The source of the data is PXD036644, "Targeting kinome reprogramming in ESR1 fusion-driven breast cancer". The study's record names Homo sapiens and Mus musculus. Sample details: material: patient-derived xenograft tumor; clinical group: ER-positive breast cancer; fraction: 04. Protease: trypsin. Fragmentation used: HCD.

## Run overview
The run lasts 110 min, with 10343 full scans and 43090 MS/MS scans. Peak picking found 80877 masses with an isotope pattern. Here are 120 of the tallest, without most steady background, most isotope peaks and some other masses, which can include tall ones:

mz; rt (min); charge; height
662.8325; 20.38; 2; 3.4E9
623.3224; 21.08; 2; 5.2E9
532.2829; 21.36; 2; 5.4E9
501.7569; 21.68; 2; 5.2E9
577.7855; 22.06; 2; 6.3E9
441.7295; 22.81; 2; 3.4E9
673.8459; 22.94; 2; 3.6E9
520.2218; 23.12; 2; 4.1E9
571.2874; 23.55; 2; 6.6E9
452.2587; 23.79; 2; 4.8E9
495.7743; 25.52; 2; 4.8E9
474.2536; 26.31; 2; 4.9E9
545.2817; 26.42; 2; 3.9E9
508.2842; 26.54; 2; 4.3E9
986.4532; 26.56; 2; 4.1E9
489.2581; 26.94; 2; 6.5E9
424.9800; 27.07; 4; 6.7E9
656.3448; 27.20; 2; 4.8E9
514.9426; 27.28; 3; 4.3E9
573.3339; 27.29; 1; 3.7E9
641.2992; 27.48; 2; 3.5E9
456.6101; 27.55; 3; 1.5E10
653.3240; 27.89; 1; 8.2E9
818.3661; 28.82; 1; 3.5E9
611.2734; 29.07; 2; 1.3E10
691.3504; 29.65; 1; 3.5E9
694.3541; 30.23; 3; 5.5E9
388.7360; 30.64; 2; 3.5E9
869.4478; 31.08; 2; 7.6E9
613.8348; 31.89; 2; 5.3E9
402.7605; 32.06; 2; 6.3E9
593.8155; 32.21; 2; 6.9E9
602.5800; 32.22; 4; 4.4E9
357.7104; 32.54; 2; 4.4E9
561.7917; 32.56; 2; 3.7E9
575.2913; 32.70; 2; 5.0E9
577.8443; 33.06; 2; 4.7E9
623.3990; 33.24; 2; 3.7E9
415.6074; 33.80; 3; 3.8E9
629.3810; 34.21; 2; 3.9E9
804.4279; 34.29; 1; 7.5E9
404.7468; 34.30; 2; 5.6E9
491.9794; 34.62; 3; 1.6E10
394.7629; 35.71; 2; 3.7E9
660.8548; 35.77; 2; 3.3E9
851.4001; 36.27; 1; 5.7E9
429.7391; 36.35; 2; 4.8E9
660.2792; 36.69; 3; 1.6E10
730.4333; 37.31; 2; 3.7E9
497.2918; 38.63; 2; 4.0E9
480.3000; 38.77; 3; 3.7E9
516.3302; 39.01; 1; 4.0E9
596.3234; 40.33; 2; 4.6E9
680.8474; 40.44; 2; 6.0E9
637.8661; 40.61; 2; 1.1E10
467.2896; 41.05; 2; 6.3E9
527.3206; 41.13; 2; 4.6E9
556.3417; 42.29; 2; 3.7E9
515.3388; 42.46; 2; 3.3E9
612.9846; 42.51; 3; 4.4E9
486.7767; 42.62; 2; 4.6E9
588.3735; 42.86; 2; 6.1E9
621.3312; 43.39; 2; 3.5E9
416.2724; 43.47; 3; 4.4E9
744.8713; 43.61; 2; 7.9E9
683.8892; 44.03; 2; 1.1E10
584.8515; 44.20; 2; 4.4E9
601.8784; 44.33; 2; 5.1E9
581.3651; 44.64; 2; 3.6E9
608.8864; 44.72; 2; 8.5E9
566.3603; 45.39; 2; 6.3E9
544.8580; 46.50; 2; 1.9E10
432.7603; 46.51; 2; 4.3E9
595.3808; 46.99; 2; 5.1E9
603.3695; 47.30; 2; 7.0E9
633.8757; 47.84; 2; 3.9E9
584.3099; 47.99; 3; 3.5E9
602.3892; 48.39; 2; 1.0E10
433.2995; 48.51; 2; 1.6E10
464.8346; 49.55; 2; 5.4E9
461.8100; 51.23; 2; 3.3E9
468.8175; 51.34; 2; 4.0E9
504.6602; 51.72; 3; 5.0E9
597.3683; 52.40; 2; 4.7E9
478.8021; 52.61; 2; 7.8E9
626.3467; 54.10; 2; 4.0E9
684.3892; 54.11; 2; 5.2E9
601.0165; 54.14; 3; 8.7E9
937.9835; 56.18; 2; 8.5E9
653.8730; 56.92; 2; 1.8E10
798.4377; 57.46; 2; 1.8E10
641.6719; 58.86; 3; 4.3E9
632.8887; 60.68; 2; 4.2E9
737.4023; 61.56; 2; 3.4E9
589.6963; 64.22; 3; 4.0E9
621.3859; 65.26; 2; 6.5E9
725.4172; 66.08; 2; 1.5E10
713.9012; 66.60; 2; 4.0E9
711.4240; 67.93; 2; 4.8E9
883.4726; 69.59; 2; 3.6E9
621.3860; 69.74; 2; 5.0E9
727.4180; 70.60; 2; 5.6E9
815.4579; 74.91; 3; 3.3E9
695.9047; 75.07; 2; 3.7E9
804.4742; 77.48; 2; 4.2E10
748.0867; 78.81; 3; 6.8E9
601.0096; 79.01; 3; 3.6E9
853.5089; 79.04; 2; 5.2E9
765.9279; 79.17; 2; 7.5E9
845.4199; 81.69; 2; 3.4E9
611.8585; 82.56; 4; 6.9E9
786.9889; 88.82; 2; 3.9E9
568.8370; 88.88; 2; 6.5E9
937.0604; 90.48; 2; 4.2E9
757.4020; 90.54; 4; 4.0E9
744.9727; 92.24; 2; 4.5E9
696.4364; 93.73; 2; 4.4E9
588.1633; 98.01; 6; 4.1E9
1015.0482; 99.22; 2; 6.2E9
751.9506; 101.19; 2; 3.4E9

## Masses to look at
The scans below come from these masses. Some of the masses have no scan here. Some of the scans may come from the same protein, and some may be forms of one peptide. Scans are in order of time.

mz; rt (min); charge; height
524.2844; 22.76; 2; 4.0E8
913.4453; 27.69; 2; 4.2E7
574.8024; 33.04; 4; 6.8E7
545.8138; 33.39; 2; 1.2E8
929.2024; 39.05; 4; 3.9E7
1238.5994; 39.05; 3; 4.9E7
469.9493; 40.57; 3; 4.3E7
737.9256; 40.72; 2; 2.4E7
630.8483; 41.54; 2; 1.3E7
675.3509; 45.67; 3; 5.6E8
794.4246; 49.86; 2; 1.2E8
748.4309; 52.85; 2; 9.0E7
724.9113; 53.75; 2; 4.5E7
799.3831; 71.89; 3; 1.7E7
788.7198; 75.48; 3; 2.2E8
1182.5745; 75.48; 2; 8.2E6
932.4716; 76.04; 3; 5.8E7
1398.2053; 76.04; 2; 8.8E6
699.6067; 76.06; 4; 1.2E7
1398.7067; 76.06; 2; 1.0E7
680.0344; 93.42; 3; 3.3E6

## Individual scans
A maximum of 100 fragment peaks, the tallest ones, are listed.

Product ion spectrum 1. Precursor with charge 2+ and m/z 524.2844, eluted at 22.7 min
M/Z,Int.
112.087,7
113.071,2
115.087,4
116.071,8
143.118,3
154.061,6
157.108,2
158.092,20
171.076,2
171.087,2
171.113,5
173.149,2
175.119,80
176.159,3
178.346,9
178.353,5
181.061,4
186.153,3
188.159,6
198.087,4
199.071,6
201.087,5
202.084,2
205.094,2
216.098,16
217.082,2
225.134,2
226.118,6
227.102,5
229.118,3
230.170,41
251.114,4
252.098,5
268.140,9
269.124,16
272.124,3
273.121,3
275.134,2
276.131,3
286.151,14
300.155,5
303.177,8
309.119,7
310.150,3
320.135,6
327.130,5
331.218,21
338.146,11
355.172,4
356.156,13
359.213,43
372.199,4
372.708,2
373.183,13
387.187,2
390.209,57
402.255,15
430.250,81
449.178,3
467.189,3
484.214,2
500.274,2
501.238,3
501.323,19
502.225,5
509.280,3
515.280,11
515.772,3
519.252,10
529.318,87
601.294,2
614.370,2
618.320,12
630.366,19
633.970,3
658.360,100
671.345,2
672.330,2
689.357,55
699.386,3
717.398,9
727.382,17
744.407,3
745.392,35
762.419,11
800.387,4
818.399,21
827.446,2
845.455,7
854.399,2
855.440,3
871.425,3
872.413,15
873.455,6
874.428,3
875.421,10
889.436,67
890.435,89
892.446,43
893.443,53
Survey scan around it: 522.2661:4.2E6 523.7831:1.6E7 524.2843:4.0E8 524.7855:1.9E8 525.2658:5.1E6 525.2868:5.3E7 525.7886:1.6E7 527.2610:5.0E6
Fragment matches:
ion	m/z
y1 +R	175.119
y2 +Q	303.177
y3 +S	390.209
y4 +E	519.252
y5 +V	618.320
y6 +A	689.357
b1 +[TMT6plex]-E	359.213
b2 +A	430.250
b3 +V	529.318
b4 +E	658.360
b5 +S	745.392
b6 +Q	873.455
y1-H2O	157.108
y1-NH3	158.092
y2-NH3	286.151
y3-H2O	372.199
y3-NH3	373.183
y4-H2O	501.238
y4-NH3	502.225
y5-NH3	601.294
y6-H2O	671.345
y6-NH3	672.330
b5-H2O	727.382
b6-H2O	855.440
a1	331.218
a2	402.255
a3	501.323
a4	630.366
a5	717.398
a6	845.455
parent-H2O++	515.280
parent-NH3++	515.772
internal AV-CO	143.118
internal AV	171.113
internal SQ-H2O	198.087
internal ES-H2O	199.071
internal SQ	216.098
internal ES	217.082
internal VE	229.118
internal AVE	300.155
internal AVES	387.187
immonium R-NH3	112.087
cleaved tag	230.170
Match: [TMT6plex]-EAVESQR
Posterior probability: 99%
Lower-ranked matches: n/a
From: Alpha-taxilin (TXLNA, P40222, Homo sapiens)

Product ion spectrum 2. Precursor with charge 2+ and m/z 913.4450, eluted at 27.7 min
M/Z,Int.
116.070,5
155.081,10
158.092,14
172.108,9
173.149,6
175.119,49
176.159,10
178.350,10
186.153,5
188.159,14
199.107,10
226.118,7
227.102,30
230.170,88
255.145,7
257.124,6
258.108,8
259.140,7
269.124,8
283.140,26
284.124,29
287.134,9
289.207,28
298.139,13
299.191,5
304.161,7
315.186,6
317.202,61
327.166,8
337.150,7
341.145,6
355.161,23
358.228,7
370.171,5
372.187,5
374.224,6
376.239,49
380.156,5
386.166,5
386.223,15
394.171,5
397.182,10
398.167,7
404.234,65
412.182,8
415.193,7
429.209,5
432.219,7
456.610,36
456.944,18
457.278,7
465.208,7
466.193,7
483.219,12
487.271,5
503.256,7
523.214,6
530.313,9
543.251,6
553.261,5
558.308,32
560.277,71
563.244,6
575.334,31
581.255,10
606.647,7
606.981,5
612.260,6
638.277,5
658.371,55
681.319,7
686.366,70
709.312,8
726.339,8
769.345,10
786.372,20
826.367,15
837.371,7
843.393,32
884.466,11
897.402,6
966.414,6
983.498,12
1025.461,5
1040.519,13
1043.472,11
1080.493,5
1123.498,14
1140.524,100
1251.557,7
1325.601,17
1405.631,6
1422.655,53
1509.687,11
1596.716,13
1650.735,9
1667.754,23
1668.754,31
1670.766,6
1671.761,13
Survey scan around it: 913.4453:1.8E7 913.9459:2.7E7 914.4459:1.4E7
Fragment matches:
ion	m/z
y1 +R	175.119
y2 +E	304.161
y3 +Q	432.219
y4 +A	503.256
y5 +G	560.277
y7 +PE	786.372
y8 +G	843.393
y10 +EA	1043.472
y11 +P	1140.524
y13 +GQ	1325.601
y14 +P	1422.655
y15 +S	1509.687
b1 +[TMT6plex]-S	317.202
b2 +S	404.234
b4 +PG	558.308
b5 +Q	686.366
b8 +PEA	983.498
b9 +G	1040.519
y1-NH3	158.092
y2-NH3	287.134
y3-NH3	415.193
y5-NH3	543.251
y7-NH3	769.345
y8-NH3	826.367
y9-NH3	897.402
y10-H2O	1025.461
y11-NH3	1123.498
y12-NH3	1251.557
y14-NH3	1405.631
b2-H2O	386.223
a1	289.207
a2	376.239
a4	530.313
a5	658.371
internal PG	155.081
internal PE-CO	199.107
internal QP	226.118
internal PE	227.102
internal GAQ	257.124
internal QE	258.108
internal PGQ	283.140
internal GPE	284.124
internal PEA	298.139
internal QPE-H2O	337.150
internal GPEG	341.145
internal QPE	355.161
internal SPGQ	370.171
internal EGAQ	386.166
internal GQPE	412.182
internal PEGAQ	483.219
internal PEAGPE	581.255
internal PEGAQE	612.260
cleaved tag	230.170
Match: [TMT6plex]-SSPGQPEAGPEGAQER
Posterior probability: 99%
Lower-ranked matches: n/a
From: Alpha-taxilin (TXLNA, P40222, Homo sapiens)

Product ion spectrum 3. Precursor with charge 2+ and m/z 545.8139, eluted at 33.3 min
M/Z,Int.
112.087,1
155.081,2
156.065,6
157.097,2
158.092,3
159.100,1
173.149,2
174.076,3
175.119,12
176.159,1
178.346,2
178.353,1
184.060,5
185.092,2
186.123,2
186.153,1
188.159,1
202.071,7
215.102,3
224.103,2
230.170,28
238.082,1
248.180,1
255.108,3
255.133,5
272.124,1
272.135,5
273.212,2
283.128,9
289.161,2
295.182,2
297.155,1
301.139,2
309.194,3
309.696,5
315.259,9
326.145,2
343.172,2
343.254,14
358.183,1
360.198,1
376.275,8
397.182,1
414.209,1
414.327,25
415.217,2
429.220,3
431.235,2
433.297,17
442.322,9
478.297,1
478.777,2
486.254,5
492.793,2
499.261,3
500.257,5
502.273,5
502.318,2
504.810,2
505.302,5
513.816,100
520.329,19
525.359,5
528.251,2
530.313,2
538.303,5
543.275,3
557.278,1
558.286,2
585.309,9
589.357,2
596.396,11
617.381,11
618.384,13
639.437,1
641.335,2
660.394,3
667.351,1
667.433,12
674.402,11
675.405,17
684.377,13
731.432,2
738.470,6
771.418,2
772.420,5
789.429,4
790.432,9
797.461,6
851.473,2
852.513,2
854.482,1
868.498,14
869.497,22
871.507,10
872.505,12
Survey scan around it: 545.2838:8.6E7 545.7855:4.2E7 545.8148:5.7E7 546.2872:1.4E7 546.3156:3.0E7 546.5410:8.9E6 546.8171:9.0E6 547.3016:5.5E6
Fragment matches:
ion	m/z
y1 +R	175.119
y2 +N	289.161
y3 +A	360.198
y4 +A	431.235
y5 +A	502.273
b1 +[TMT6plex]-L	343.254
b2 +V	442.322
b3 +M[Oxidation]	589.357
b4 +A	660.394
b5 +A	731.432
y1-NH3	158.092
y2-NH3	272.135
y3-NH3	343.172
y4-NH3	414.209
y6-CH4SO	585.309
y7-CH4SO	684.377
b3-CH4SO	525.359
b4-CH4SO	596.396
b5-CH4SO	667.433
b6-CH4SO	738.470
b7-CH4SO	852.513
a1	315.259
a2	414.327
parent-CH4SO++	513.816
immonium R-NH3	112.087
cleaved tag	230.170
Match: [TMT6plex]-LVM[Oxidation]AAANR
Posterior probability: 99%
Lower-ranked matches: n/a
From: Trifunctional enzyme subunit beta, mitochondrial (HADHB, P55084, Homo sapiens)

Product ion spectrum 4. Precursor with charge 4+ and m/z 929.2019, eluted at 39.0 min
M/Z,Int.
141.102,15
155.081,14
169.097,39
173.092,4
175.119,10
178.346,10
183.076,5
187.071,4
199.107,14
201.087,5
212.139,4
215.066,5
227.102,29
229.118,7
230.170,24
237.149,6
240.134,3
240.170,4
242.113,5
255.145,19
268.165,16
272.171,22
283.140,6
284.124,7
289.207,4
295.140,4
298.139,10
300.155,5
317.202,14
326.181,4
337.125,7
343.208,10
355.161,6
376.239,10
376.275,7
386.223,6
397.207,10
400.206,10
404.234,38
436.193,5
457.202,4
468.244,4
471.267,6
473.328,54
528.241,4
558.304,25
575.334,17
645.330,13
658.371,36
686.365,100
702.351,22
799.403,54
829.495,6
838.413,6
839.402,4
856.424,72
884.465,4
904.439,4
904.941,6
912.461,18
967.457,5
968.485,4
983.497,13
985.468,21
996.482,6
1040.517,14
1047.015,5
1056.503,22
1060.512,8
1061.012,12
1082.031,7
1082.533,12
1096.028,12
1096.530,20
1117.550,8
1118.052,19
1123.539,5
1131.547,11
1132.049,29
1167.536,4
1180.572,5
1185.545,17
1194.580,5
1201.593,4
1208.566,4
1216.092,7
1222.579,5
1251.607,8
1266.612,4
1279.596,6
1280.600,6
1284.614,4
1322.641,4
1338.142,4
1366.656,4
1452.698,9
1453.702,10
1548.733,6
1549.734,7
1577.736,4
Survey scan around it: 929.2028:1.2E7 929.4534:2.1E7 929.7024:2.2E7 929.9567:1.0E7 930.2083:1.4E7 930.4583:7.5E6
Relative to scan 2, the neutral mass is about 1887.90 Da heavier. Recurring here: scan 2's b1, b2, b4, b5, b8, b9 and y1.
Fragment matches:
ion	m/z
y1 +R	175.119
y2 +P	272.171
y3 +A	343.208
y4 +Q	471.267
y6 +SS	645.330
y7 +G	702.351
y8 +P	799.403
y8++	400.206
y9 +G	856.424
y10 +E	985.468
y11 +A	1056.503
y12 +E	1185.545
y13 +V	1284.614
y15 +PA	1452.698
y22++	1096.530
b1 +[TMT6plex]-S	317.202
b2 +S	404.234
b4 +PG	558.304
b5 +Q	686.365
b7 +PE	912.461
b8 +A	983.497
b9 +G	1040.517
b11 +PE	1266.612
b16++	904.439
b18++ +PS	996.482
b19++ +Q	1060.512
b20++ +A	1096.028
b21++ +A	1131.547
y2-NH3	255.145
y3-NH3	326.181
y9-H2O	838.413
y9-NH3	839.402
y10-H2O	967.457
y12-H2O	1167.536
y26-NH3++	1280.600
b2-H2O	386.223
a1	289.207
a2	376.239
a5	658.371
a7	884.465
internal AP-CO	141.102
internal PG	155.081
internal AP	169.097
internal EA-CO	173.092
internal EA-H2O	183.076
internal EG	187.071
internal PE-CO	199.107
internal EA	201.087
internal PE	227.102
internal VE	229.118
internal AAP	240.134
internal SPG	242.113
internal PAV	268.165
internal PGQ	283.140
internal GPE	284.124
internal PEA	298.139
internal AVE	300.155
internal QPE	355.161
internal PAVE	397.207
internal PGSSQ	457.202
internal PAVEA	468.244
internal PGSSQA	528.241
cleaved tag	230.170
b16++ isotope	904.941
b19++ isotope	1061.012
y15 isotope	1453.702
Match: [TMT6plex]-SSPGQPEAGPEGAQERPSQAAPAVEAEGPGSSQAPR
Posterior probability: 99%
Lower-ranked matches: n/a
From: Alpha-taxilin (TXLNA, P40222, Homo sapiens)

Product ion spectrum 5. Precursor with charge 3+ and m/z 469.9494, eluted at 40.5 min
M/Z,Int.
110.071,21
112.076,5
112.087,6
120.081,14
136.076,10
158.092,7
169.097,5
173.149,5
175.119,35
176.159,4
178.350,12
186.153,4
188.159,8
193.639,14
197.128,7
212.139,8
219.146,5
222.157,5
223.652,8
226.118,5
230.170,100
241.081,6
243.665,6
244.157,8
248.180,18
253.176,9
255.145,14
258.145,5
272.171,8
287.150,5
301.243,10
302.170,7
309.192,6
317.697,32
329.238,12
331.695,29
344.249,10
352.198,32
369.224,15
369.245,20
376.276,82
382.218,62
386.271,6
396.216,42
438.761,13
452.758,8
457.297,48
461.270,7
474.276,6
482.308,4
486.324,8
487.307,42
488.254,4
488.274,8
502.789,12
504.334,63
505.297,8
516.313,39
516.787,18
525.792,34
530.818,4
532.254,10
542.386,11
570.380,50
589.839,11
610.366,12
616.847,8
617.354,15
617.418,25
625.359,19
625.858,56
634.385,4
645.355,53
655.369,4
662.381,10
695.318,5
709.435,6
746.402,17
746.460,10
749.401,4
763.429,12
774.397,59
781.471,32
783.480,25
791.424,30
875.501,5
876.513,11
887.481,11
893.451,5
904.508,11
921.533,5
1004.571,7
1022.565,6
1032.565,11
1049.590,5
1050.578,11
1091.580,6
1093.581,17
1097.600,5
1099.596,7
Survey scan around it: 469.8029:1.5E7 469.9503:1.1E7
Fragment matches:
ion	m/z
y1 +K[TMT6plex]	376.276
y2 +Q	504.334
y3 +L	617.418
y4 +E	746.460
y5 +E	875.501
y6 +F	1022.565
b1 +[TMT6plex]-R	386.271
b1++	193.639
b3 +FE	662.381
b3++	331.695
b4 +E	791.424
b4++	396.216
b5 +L	904.508
b5++	452.758
b6 +Q	1032.565
b6++	516.787
y2-H2O	486.324
y2-NH3	487.307
y2-NH3++	244.157
y6-H2O++	502.789
b2-NH3	516.313
b3-NH3	645.355
b4-NH3	774.397
b5-NH3	887.481
a3	634.385
a4	763.429
a5	876.513
a6	1004.571
immonium R-NH3	112.087
immonium F	120.081
cleaved tag	230.170
Match: [TMT6plex]-RFEELQK[TMT6plex]
Posterior probability: 99%
Lower-ranked matches: n/a
From: 2-oxoadipate dehydrogenase complex component E1 (DHTKD1, Q96HY7, Homo sapiens)

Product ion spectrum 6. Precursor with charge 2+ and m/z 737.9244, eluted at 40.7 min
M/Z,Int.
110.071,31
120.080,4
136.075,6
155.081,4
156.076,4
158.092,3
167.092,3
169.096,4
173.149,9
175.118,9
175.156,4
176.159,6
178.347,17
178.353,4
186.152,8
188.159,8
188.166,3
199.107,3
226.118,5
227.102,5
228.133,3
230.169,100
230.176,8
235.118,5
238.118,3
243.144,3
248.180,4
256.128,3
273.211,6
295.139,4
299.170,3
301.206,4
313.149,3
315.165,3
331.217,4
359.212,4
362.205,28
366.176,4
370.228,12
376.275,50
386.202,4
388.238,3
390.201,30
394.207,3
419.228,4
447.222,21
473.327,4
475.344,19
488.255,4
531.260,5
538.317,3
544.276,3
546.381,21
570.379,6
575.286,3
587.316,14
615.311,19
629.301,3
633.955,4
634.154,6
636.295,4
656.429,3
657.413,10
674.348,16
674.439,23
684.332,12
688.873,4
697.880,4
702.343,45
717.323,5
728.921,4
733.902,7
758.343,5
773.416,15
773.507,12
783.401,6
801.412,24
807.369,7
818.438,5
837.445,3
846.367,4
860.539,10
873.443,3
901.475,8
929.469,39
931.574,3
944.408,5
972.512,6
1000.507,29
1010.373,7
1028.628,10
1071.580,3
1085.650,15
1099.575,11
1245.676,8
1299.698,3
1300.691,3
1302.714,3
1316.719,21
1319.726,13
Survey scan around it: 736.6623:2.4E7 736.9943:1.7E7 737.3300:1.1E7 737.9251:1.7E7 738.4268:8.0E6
Fragment matches:
ion	m/z
y1 +K[TMT6plex]	376.275
y2 +V	475.344
y3 +A	546.381
y4 +Q	674.439
y5 +V	773.507
y6 +S	860.539
y7 +A	931.574
y8 +P	1028.628
y9 +G	1085.650
b1 +[TMT6plex]-C[Carbamidomethyl]	390.201
b2 +G	447.222
b3 +P	544.276
b4 +A	615.311
b5 +S	702.343
b6 +V	801.412
b7 +Q	929.469
b8 +A	1000.507
b9 +V	1099.575
y4-H2O	656.429
y4-NH3	657.413
b5-H2O	684.332
b6-H2O	783.401
a1	362.205
a2	419.228
a4	587.316
a5	674.348
a6	773.416
a7	901.475
a8	972.512
a9	1071.580
parent-H2O++	728.921
internal GP	155.081
internal PA	169.096
internal GPA	226.118
internal VQ	228.133
internal PAS-H2O	238.118
internal PAS	256.128
internal VQA	299.170
internal GPAS	313.149
internal SVQ	315.165
internal ASVQ	386.202
cleaved tag	230.169
Match: [TMT6plex]-C[Carbamidomethyl]GPASVQAVK[TMT6plex]
Posterior probability: 99%
Lower-ranked matches: n/a
From: Coagulation factor XIII A chain (F13a1, Q8BH61, Mus musculus)

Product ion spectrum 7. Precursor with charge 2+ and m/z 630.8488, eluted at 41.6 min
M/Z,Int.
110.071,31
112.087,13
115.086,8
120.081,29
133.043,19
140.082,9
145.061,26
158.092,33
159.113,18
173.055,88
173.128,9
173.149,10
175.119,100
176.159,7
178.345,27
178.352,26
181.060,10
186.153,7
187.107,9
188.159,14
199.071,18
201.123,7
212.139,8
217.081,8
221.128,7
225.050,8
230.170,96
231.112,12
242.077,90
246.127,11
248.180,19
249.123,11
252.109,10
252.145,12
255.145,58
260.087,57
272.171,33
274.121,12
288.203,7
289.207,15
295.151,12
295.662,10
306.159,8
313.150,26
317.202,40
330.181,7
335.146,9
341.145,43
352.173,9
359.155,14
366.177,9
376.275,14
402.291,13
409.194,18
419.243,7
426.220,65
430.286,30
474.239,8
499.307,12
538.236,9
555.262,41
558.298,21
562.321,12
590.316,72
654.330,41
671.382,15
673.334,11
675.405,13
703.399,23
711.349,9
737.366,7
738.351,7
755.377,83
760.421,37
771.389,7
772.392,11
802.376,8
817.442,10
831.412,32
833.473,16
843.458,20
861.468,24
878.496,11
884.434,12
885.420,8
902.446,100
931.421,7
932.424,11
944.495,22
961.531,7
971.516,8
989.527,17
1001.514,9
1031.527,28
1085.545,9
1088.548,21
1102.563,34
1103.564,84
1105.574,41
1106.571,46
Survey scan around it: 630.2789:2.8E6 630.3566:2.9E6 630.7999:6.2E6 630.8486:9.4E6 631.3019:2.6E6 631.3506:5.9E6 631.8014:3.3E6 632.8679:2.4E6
Fragment matches:
ion	m/z
y1 +R	175.119
y2 +P	272.171
y5 +GTQ	558.298
y6 +I	671.382
y7 +C[Carbamidomethyl]	831.412
y8 +I	944.495
b1 +[TMT6plex]-S	317.202
b2 +I	430.286
b3 +C[Carbamidomethyl]	590.316
b4 +I	703.399
b5 +G	760.421
b6 +T	861.468
b7 +Q	989.527
y1-NH3	158.092
y2-NH3	255.145
b6-H2O	843.458
b7-H2O	971.516
a1	289.207
a2	402.291
a3	562.321
a4	675.405
a6	833.473
a7	961.531
immonium R-NH3	112.087
immonium C(cam)	133.043
cleaved tag	230.170
Match: [TMT6plex]-SIC[Carbamidomethyl]IGTQPR
Posterior probability: 50%
Lower-ranked matches: [TMT6plex]-SIC[Carbamidomethyl]LGTQPR, 50%
From: Suppressor of fused homolog (SUFU, Q9UMX1, Homo sapiens)

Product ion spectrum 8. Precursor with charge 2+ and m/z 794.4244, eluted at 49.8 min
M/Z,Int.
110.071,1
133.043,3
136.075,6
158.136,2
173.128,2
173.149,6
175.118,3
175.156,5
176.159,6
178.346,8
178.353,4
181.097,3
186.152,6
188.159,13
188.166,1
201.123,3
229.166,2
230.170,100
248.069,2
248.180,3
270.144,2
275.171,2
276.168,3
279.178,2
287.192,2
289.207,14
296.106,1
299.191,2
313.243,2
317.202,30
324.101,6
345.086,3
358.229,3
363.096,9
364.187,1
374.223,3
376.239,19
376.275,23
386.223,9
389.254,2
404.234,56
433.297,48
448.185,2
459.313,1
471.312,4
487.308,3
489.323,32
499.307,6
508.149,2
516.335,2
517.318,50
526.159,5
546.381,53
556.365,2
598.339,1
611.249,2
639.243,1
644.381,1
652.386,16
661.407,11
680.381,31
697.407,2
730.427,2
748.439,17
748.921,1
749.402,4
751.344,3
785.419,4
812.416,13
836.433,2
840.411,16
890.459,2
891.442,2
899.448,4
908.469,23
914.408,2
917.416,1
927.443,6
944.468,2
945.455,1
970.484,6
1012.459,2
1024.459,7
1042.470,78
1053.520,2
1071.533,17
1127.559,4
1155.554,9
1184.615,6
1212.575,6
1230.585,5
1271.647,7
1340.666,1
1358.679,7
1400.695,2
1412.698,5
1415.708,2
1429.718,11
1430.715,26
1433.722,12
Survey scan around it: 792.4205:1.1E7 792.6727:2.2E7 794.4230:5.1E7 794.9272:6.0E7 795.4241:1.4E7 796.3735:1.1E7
Fragment matches:
ion	m/z
y1 +K[TMT6plex]	376.275
y2 +G	433.297
y3 +I	546.381
y4 +D	661.407
y5 +S	748.439
y6 +C[Carbamidomethyl]	908.469
y7 +Y	1071.533
y8 +L	1184.615
y9 +S	1271.647
b1 +[TMT6plex]-S	317.202
b2 +S	404.234
b3 +L	517.318
b4 +Y	680.381
b5 +C[Carbamidomethyl]	840.411
b6 +S	927.443
b7 +D	1042.470
b8 +I	1155.554
b9 +G	1212.575
y4-NH3	644.381
y5-H2O	730.427
y6-H2O	890.459
y6-NH3	891.442
y7-H2O	1053.520
b2-H2O	386.223
b3-H2O	499.307
b7-H2O	1024.459
a1	289.207
a2	376.239
a3	489.323
a4	652.386
a5	812.416
a6	899.448
a8	1127.559
parent-H2O++	785.419
internal SL-CO	173.128
internal SL	201.123
internal C[Carbamidomethyl]S	248.069
internal YC[Carbamidomethyl]-CO	296.106
internal YC[Carbamidomethyl]	324.101
internal C[Carbamidomethyl]SD-H2O	345.086
internal C[Carbamidomethyl]SD	363.096
internal SLY	364.187
internal YC[Carbamidomethyl]SD	526.159
immonium C(cam)	133.043
immonium Y	136.075
cleaved tag	230.170
Match: [TMT6plex]-SSLYC[Carbamidomethyl]SDIGK[TMT6plex]
Posterior probability: 99%
Lower-ranked matches: n/a
From: 2-oxoadipate dehydrogenase complex component E1 (DHTKD1, Q96HY7, Homo sapiens)

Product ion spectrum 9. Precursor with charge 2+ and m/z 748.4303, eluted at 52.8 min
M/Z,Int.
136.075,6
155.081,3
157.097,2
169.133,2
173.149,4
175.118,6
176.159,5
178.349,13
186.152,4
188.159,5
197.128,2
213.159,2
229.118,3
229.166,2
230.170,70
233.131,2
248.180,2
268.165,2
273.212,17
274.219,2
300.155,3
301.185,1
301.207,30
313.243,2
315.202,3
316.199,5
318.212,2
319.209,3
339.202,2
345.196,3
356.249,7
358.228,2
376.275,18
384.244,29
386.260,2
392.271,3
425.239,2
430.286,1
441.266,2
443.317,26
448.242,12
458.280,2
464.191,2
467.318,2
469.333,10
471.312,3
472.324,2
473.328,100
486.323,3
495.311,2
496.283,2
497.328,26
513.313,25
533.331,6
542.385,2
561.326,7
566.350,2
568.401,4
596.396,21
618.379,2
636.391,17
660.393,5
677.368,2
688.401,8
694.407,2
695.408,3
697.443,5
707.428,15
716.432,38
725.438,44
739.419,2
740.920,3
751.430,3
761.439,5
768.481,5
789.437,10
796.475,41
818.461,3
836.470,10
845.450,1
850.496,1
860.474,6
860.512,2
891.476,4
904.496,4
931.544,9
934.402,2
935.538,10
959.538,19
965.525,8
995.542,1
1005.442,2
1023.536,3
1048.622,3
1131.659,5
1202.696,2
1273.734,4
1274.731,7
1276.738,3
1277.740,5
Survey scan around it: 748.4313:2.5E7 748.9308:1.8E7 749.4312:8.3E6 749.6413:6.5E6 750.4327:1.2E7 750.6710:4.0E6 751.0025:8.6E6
Fragment matches:
ion	m/z
y1 +K[TMT6plex]	376.275
y2 +P	473.328
y3 +Y	636.391
y4 +A	707.428
y5 +E	836.470
y6 +V	935.538
y7 +I	1048.622
b1 +[TMT6plex]-A	301.207
b2 +M[Oxidation]	448.242
b3 +I	561.326
b4 +V	660.393
b5 +E	789.437
b6 +A	860.474
b7 +Y	1023.536
y3-H2O	618.379
y5-H2O	818.461
y8-CH4SO	1131.659
b2-CH4SO	384.244
b3-CH4SO	497.328
b4-CH4SO	596.396
b5-CH4SO	725.438
b6-CH4SO	796.475
b7-CH4SO	959.538
a1	273.212
a3	533.331
a5	761.439
a7	995.542
parent-CH4SO++	716.432
internal VEA	300.155
immonium Y	136.075
cleaved tag	230.170
Match: [TMT6plex]-AM[Oxidation]IVEAYPK[TMT6plex]
Posterior probability: 99%
Lower-ranked matches: n/a
From: Trifunctional enzyme subunit beta, mitochondrial (HADHB, P55084, Homo sapiens)

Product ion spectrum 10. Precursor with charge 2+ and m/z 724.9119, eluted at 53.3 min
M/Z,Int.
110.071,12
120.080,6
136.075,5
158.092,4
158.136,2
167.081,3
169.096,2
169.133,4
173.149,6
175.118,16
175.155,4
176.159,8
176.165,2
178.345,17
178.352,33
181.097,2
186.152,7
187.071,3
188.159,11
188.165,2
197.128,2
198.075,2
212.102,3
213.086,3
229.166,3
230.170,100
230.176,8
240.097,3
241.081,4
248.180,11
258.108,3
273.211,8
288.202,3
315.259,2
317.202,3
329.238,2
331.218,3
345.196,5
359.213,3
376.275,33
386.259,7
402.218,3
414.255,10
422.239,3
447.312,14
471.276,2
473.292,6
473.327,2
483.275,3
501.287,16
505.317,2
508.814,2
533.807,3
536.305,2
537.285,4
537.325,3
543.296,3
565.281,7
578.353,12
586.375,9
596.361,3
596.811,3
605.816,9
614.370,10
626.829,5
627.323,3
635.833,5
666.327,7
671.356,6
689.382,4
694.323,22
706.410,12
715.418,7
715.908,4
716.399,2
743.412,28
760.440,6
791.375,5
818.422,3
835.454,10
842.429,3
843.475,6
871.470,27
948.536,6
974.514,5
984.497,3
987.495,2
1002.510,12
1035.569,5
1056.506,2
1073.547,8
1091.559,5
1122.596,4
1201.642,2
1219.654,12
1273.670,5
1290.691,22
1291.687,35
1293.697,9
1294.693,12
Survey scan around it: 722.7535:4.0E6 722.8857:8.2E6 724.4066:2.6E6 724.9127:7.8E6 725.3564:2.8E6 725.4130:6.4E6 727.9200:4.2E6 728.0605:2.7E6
Fragment matches:
ion	m/z
y1 +K[TMT6plex]	376.275
y2 +A	447.312
y3 +M	578.353
y4 +Q	706.410
y5 +E	835.454
y6 +L	948.536
y7 +S	1035.569
y8 +S	1122.596
b2 +[TMT6plex]-PS	414.255
b3 +S	501.287
b4 +L	614.370
b5 +E	743.412
b6 +Q	871.470
b7 +M	1002.510
b8 +A	1073.547
y4-NH3	689.382
y4-NH3++	345.196
y5-NH3	818.422
b3-H2O	483.275
b4-H2O	596.361
b7-H2O	984.497
a2	386.259
a3	473.292
a4	586.375
a5	715.418
a6	843.475
a7	974.514
parent-H2O++	715.908
parent-NH3++	716.399
cleaved tag	230.170
Match: [TMT6plex]-PSSLEQMAK[TMT6plex]
Posterior probability: 99%
Lower-ranked matches: n/a
From: Trifunctional enzyme subunit beta, mitochondrial (HADHB, P55084, Homo sapiens)

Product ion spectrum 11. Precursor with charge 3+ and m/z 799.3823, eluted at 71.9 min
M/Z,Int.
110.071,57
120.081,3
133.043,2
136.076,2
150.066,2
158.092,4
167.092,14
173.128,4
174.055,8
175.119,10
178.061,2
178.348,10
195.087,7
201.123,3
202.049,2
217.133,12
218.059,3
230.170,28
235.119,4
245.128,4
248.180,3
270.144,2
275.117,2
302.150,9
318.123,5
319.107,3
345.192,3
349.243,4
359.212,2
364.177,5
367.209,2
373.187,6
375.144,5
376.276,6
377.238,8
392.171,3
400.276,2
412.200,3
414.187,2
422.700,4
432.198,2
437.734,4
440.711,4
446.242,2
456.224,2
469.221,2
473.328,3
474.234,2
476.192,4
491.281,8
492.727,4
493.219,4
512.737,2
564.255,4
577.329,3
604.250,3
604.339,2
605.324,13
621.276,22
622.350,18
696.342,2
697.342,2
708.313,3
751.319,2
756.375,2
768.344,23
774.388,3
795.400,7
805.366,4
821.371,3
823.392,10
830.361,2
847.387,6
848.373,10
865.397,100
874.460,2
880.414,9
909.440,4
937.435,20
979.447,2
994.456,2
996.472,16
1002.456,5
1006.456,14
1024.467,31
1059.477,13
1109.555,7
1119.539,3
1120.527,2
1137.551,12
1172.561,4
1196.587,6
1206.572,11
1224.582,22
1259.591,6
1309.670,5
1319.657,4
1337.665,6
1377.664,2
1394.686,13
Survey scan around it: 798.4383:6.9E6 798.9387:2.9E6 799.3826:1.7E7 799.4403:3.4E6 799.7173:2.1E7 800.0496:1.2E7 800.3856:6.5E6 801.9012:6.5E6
Fragment matches:
ion	m/z
y1 +R	175.119
y3 +GC[Carbamidomethyl]	392.171
y4 +T	493.219
y5 +A	564.255
y6 +G	621.276
y7 +F	768.344
y8 +P	865.397
y9 +H	1002.456
y10 +G	1059.477
y11 +L	1172.561
y12 +S	1259.591
b1 +[TMT6plex]-F	377.238
b2 +N	491.281
b3 +N	605.324
b4 +W[Dioxidation]	823.392
b5 +G	880.414
b6 +G	937.435
b7 +S	1024.467
b8 +L	1137.551
b9 +S	1224.582
b10 +L	1337.665
b11 +G	1394.686
y1-NH3	158.092
y2-NH3	318.123
y3-NH3	375.144
y4-NH3	476.192
y6-NH3	604.250
y7-NH3	751.319
y8-H2O	847.387
y8-NH3	848.373
y9-H2O++	492.727
b7-H2O	1006.456
b8-H2O	1119.539
b8-NH3	1120.527
b9-H2O	1206.572
b10-H2O	1319.657
b11-NH3	1377.664
a1	349.243
a3	577.329
a4	795.400
a6	909.440
a7	996.472
a8	1109.555
a9	1196.587
a10	1309.670
internal GH-CO	167.092
internal SL-CO	173.128
internal GH	195.087
internal SL	201.123
internal PF-CO	217.133
internal GC[Carbamidomethyl]	218.059
internal HP	235.119
internal PF	245.128
internal PFG	302.150
internal TGC[Carbamidomethyl]	319.107
internal PFGA	373.187
internal PFGAT	474.234
immonium H	110.071
immonium F	120.081
immonium C(cam)	133.043
cleaved tag	230.170
Match: [TMT6plex]-FNNW[Dioxidation]GGSLSLGHPFGATGC[Carbamidomethyl]R
Posterior probability: 90%
Lower-ranked matches: n/a
From: Trifunctional enzyme subunit beta, mitochondrial (HADHB, P55084, Homo sapiens)

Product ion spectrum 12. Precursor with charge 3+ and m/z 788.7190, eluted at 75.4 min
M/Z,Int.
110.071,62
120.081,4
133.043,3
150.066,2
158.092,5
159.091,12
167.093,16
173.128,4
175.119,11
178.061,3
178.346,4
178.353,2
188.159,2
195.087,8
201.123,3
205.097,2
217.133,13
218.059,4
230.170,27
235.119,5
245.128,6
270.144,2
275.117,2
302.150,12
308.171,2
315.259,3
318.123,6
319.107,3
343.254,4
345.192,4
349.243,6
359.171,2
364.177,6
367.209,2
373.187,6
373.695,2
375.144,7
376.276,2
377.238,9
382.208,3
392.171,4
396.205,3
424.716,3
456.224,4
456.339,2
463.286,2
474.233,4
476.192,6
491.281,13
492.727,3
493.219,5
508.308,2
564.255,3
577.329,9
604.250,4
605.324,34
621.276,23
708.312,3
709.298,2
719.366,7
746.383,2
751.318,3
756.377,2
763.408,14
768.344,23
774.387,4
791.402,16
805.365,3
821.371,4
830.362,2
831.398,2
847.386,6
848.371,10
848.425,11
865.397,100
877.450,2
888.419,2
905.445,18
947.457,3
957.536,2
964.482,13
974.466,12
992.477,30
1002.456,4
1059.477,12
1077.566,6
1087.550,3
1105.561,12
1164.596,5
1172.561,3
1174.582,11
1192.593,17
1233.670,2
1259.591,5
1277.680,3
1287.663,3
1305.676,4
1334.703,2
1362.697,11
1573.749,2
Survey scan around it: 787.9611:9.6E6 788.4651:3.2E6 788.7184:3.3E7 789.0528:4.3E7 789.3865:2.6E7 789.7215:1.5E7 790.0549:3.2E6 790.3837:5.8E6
Relative to scan 11, the neutral mass is about 31.99 Da lighter. The peaks in common include that scan's y5, y6, y7, y8, y9, y10, y11 and y12. Shifted by that mass: that scan's b4 to 791.402, b5 to 848.425, b6 to 905.445, b7 to 992.477, b8 to 1105.561.
Fragment matches:
ion	m/z
y1 +R	175.119
y3 +GC[Carbamidomethyl]	392.171
y4 +T	493.219
y5 +A	564.255
y6 +G	621.276
y7 +F	768.344
y8 +P	865.397
y9 +H	1002.456
y10 +G	1059.477
y11 +L	1172.561
y12 +S	1259.591
y16	1573.749
b1 +[TMT6plex]-F	377.238
b2 +N	491.281
b3 +N	605.324
b4 +W	791.402
b5 +G	848.425
b6 +G	905.445
b7 +S	992.477
b8 +L	1105.561
b9 +S	1192.593
b10 +L	1305.676
b11 +G	1362.697
y1-NH3	158.092
y2-NH3	318.123
y3-NH3	375.144
y4-NH3	476.192
y6-NH3	604.250
y7-NH3	751.318
y8-H2O	847.386
y8-NH3	848.371
y9-H2O++	492.727
b5-NH3	831.398
b6-NH3	888.419
b7-H2O	974.466
b8-H2O	1087.550
b9-H2O	1174.582
b10-H2O	1287.663
a1	349.243
a2	463.286
a3	577.329
a4	763.408
a6	877.450
a7	964.482
a8	1077.566
a9	1164.596
a10	1277.680
a11	1334.703
internal GH-CO	167.093
internal SL-CO	173.128
internal GH	195.087
internal SL	201.123
internal FG	205.097
internal PF-CO	217.133
internal GC[Carbamidomethyl]	218.059
internal HP	235.119
internal PF	245.128
internal PFG	302.150
internal LGH	308.171
internal TGC[Carbamidomethyl]	319.107
internal PFGA	373.187
internal PFGAT	474.233
immonium H	110.071
immonium F	120.081
immonium C(cam)	133.043
immonium W	159.091
cleaved tag	230.170
Match: [TMT6plex]-FNNWGGSLSLGHPFGATGC[Carbamidomethyl]R
Posterior probability: 99%
Lower-ranked matches: n/a
From: Trifunctional enzyme subunit beta, mitochondrial (HADHB, P55084, Homo sapiens)

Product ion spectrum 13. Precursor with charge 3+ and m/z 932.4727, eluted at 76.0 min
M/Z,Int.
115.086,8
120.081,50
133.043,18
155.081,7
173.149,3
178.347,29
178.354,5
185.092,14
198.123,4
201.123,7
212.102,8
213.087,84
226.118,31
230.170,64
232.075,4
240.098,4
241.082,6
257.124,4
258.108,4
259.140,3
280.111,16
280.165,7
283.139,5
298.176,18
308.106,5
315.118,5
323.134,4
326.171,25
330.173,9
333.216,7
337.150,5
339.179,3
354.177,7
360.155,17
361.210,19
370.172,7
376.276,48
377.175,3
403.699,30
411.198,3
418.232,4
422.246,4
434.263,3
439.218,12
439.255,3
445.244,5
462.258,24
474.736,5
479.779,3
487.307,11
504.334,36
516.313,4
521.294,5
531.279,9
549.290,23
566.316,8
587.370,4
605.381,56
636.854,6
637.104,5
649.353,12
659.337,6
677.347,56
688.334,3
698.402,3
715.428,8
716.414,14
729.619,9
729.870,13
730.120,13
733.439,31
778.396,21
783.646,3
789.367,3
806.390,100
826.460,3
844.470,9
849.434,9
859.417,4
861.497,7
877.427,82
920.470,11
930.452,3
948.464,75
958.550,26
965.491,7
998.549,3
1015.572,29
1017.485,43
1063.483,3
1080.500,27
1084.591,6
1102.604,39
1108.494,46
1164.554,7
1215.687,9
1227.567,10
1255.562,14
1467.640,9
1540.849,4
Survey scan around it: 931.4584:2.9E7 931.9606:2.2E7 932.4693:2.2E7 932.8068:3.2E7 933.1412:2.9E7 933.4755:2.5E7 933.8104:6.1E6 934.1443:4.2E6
Fragment matches:
ion	m/z
y1 +K[TMT6plex]	376.276
y2 +Q	504.334
y3 +T	605.381
y4 +Q	733.439
y5 +Q	861.497
y6 +P	958.550
y6++	479.779
y7 +G	1015.572
y8 +S	1102.604
y9 +I	1215.687
y12 +PDI	1540.849
y13++ +F	844.470
b1 +[TMT6plex]-M	361.210
b2 +T	462.258
b3 +S	549.290
b4 +Q	677.347
b5 +E	806.390
b6 +A	877.427
b7 +A	948.464
b8 +C[Carbamidomethyl]	1108.494
b9 +F	1255.562
b11 +PD	1467.640
y2-NH3	487.307
y3-H2O	587.370
y4-H2O	715.428
y4-NH3	716.414
y5-H2O++	422.246
y7-NH3	998.549
y8-H2O	1084.591
b3-H2O	531.279
b4-H2O	659.337
b5-NH3	789.367
b6-H2O	859.417
b7-H2O	930.452
a1	333.216
a2	434.263
a3	521.294
a4	649.353
a5	778.396
a6	849.434
a7	920.470
a8	1080.500
a9	1227.567
internal GP	155.081
internal PD-CO	185.092
internal PQ-CO	198.123
internal IS	201.123
internal PD	213.087
internal PQ	226.118
internal AC[Carbamidomethyl]	232.075
internal QE-H2O	240.098
internal QQ	257.124
internal QE	258.108
internal C[Carbamidomethyl]F-CO	280.111
internal GPQ	283.139
internal C[Carbamidomethyl]F	308.106
internal PDI	326.171
internal PQQ	354.177
internal FPD	360.155
internal SGPQ	370.172
internal GPQQ	411.198
internal PDII	439.255
immonium F	120.081
immonium C(cam)	133.043
cleaved tag	230.170
Match: [TMT6plex]-MTSQEAAC[Carbamidomethyl]FPDIISGPQQTQK[TMT6plex]
Posterior probability: 99%
Lower-ranked matches: n/a
From: Lysine-specific histone demethylase 1A (KDM1A, O60341, Homo sapiens)

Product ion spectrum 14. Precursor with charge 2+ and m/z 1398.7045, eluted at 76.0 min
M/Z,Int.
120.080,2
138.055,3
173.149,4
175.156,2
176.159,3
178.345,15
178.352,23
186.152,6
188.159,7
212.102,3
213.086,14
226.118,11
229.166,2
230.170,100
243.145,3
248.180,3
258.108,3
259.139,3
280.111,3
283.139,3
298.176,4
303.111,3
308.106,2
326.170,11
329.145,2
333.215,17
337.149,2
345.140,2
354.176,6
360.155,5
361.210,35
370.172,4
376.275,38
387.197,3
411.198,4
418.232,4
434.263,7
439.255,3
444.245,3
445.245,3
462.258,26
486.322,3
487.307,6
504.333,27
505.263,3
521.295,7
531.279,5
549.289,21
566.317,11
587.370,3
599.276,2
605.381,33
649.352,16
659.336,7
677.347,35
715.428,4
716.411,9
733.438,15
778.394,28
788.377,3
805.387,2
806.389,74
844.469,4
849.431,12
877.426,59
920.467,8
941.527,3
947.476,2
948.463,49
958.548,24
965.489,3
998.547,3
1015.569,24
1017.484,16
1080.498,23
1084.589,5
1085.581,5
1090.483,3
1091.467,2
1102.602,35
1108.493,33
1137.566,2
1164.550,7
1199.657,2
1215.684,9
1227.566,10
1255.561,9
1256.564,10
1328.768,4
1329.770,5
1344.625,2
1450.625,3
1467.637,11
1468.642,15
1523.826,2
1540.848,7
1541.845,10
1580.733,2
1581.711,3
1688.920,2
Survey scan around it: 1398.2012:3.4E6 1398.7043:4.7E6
Fragment matches:
ion	m/z
y1 +K[TMT6plex]	376.275
y2 +Q	504.333
y3 +T	605.381
y4 +Q	733.438
y6 +PQ	958.548
y7 +G	1015.569
y8 +S	1102.602
y9 +I	1215.684
y10 +I	1328.768
y12 +PD	1540.848
y13++ +F	844.469
b1 +[TMT6plex]-M	361.210
b2 +T	462.258
b3 +S	549.289
b4 +Q	677.347
b5 +E	806.389
b6 +A	877.426
b7 +A	948.463
b8 +C[Carbamidomethyl]	1108.493
b9 +F	1255.561
b11 +PD	1467.637
b12 +I	1580.733
y2-H2O	486.322
y2-NH3	487.307
y3-H2O	587.370
y4-H2O	715.428
y4-NH3	716.411
y6-NH3	941.527
y7-NH3	998.547
y8-H2O	1084.589
y8-NH3	1085.581
y12-NH3	1523.826
b2-H2O	444.245
b3-H2O	531.279
b4-H2O	659.336
b5-H2O	788.377
b8-H2O	1090.483
b8-NH3	1091.467
b11-NH3	1450.625
a1	333.215
a2	434.263
a3	521.295
a4	649.352
a5	778.394
a6	849.431
a7	920.467
a8	1080.498
a9	1227.566
internal PD	213.086
internal PQ	226.118
internal QE	258.108
internal C[Carbamidomethyl]F-CO	280.111
internal GPQ	283.139
internal AAC[Carbamidomethyl]	303.111
internal C[Carbamidomethyl]F	308.106
internal PDI	326.170
internal QEA	329.145
internal SQE	345.140
internal PQQ	354.176
internal FPD	360.155
internal SGPQ	370.172
internal GPQQ	411.198
internal PDII	439.255
immonium F	120.080
cleaved tag	230.170
b9 isotope	1256.564
y10 isotope	1329.770
b11 isotope	1468.642
y12 isotope	1541.845
Match: [TMT6plex]-MTSQEAAC[Carbamidomethyl]FPDIISGPQQTQK[TMT6plex] selected as M+1
Posterior probability: 99%
Lower-ranked matches: n/a
From: Lysine-specific histone demethylase 1A (KDM1A, O60341, Homo sapiens)

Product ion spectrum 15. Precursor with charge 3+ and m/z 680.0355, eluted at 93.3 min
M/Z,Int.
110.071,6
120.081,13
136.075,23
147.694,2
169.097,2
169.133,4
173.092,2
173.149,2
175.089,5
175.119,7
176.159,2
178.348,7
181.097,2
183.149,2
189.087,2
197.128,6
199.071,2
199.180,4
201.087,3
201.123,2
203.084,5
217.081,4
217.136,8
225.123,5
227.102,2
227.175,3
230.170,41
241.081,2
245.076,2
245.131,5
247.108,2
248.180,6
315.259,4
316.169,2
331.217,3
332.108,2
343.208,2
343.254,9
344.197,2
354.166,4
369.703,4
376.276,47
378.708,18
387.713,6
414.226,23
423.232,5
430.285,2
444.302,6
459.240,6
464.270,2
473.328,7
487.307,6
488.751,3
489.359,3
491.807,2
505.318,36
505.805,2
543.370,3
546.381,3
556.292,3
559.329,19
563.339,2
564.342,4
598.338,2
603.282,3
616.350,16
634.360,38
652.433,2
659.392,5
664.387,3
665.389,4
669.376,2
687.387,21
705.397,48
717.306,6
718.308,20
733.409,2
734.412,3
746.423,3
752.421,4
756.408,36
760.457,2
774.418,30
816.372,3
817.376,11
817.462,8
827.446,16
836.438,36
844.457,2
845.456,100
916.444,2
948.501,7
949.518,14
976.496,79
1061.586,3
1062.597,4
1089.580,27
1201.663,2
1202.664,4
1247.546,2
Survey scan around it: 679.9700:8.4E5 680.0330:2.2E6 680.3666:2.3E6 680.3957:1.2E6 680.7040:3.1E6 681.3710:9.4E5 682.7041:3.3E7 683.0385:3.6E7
Fragment matches:
ion	m/z
y1 +K[TMT6plex]	376.276
y2 +E	505.318
y3 +E	634.360
y4 +A	705.397
y5 +M	836.438
y6 +I	949.518
y7 +L	1062.597
b1 +[TMT6plex]-L	343.254
b2 +T	444.302
b3 +D	559.329
b4 +G	616.350
b5 +A	687.387
b6 +S	774.418
b7 +A	845.456
b8 +M	976.496
b9 +L	1089.580
b10 +I	1202.664
y2-H2O	487.307
y4-H2O++	344.197
b4-H2O	598.338
b5-H2O	669.376
b6-H2O	756.408
b7-H2O	827.446
a1	315.259
a5	659.392
a6	746.423
a7	817.462
a8	948.501
a9	1061.586
internal AE-CO	173.092
internal AM-CO	175.089
internal TD-CO	189.087
internal TD-H2O	199.071
internal LI-CO	199.180
internal AE	201.087
internal AM	203.084
internal TD	217.081
internal ML-CO	217.136
internal LI	227.175
internal ML	245.131
internal AML	316.169
cleaved tag	230.170
Match: [TMT6plex]-LTDGASAMLIMAEEK[TMT6plex]
Posterior probability: 99%
Lower-ranked matches: n/a
From: Trifunctional enzyme subunit beta, mitochondrial (HADHB, P55084, Homo sapiens)

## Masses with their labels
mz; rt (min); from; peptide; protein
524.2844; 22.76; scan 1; [TMT6plex]-EAVESQR; TXLNA
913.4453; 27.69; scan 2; [TMT6plex]-SSPGQPEAGPEGAQER; TXLNA
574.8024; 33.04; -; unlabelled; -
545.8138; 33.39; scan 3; [TMT6plex]-LVM[Oxidation]AAANR; HADHB
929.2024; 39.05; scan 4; [TMT6plex]-SSPGQPEAGPEGAQERPSQAAPAVEAEGPGSSQAPR; TXLNA
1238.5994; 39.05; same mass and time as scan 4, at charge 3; [TMT6plex]-SSPGQPEAGPEGAQERPSQAAPAVEAEGPGSSQAPR; TXLNA
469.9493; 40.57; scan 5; [TMT6plex]-RFEELQK[TMT6plex]; DHTKD1
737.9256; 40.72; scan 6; [TMT6plex]-C[Carbamidomethyl]GPASVQAVK[TMT6plex]; F13a1
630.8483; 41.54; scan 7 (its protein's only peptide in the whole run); [TMT6plex]-SIC[Carbamidomethyl]IGTQPR (I or L uncertain); SUFU (rests on one peptide)
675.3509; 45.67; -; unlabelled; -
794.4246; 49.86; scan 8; [TMT6plex]-SSLYC[Carbamidomethyl]SDIGK[TMT6plex]; DHTKD1
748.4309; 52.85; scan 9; [TMT6plex]-AM[Oxidation]IVEAYPK[TMT6plex]; HADHB
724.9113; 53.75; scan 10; [TMT6plex]-PSSLEQMAK[TMT6plex]; HADHB
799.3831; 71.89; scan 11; [TMT6plex]-FNNW[Dioxidation]GGSLSLGHPFGATGC[Carbamidomethyl]R; HADHB
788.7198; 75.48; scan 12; [TMT6plex]-FNNWGGSLSLGHPFGATGC[Carbamidomethyl]R; HADHB
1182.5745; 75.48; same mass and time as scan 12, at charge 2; [TMT6plex]-FNNWGGSLSLGHPFGATGC[Carbamidomethyl]R; HADHB
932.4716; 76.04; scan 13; [TMT6plex]-MTSQEAAC[Carbamidomethyl]FPDIISGPQQTQK[TMT6plex]; KDM1A
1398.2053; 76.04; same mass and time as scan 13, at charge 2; [TMT6plex]-MTSQEAAC[Carbamidomethyl]FPDIISGPQQTQK[TMT6plex]; KDM1A
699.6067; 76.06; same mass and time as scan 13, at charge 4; [TMT6plex]-MTSQEAAC[Carbamidomethyl]FPDIISGPQQTQK[TMT6plex]; KDM1A
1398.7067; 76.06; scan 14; [TMT6plex]-MTSQEAAC[Carbamidomethyl]FPDIISGPQQTQK[TMT6plex] selected as M+1; KDM1A
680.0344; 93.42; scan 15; [TMT6plex]-LTDGASAMLIMAEEK[TMT6plex]; HADHB

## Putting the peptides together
- Scans 1, 2 and 4: 3 peptides of Alpha-taxilin (TXLNA, P40222, Homo sapiens). These scans cover residues 18-53 and 365-371 of its 546 residues.
- Scans 3, 9, 10, 11, 12 and 15: 5 peptides of Trifunctional enzyme subunit beta, mitochondrial (HADHB, P55084, Homo sapiens). These scans cover residues 283-291, 311-325, 417-444 and 466-474 of its 474 residues.
- Scans 5 and 8: 2 peptides of 2-oxoadipate dehydrogenase complex component E1 (DHTKD1, Q96HY7, Homo sapiens). These scans cover residues 149-155 and 379-388 of its 919 residues.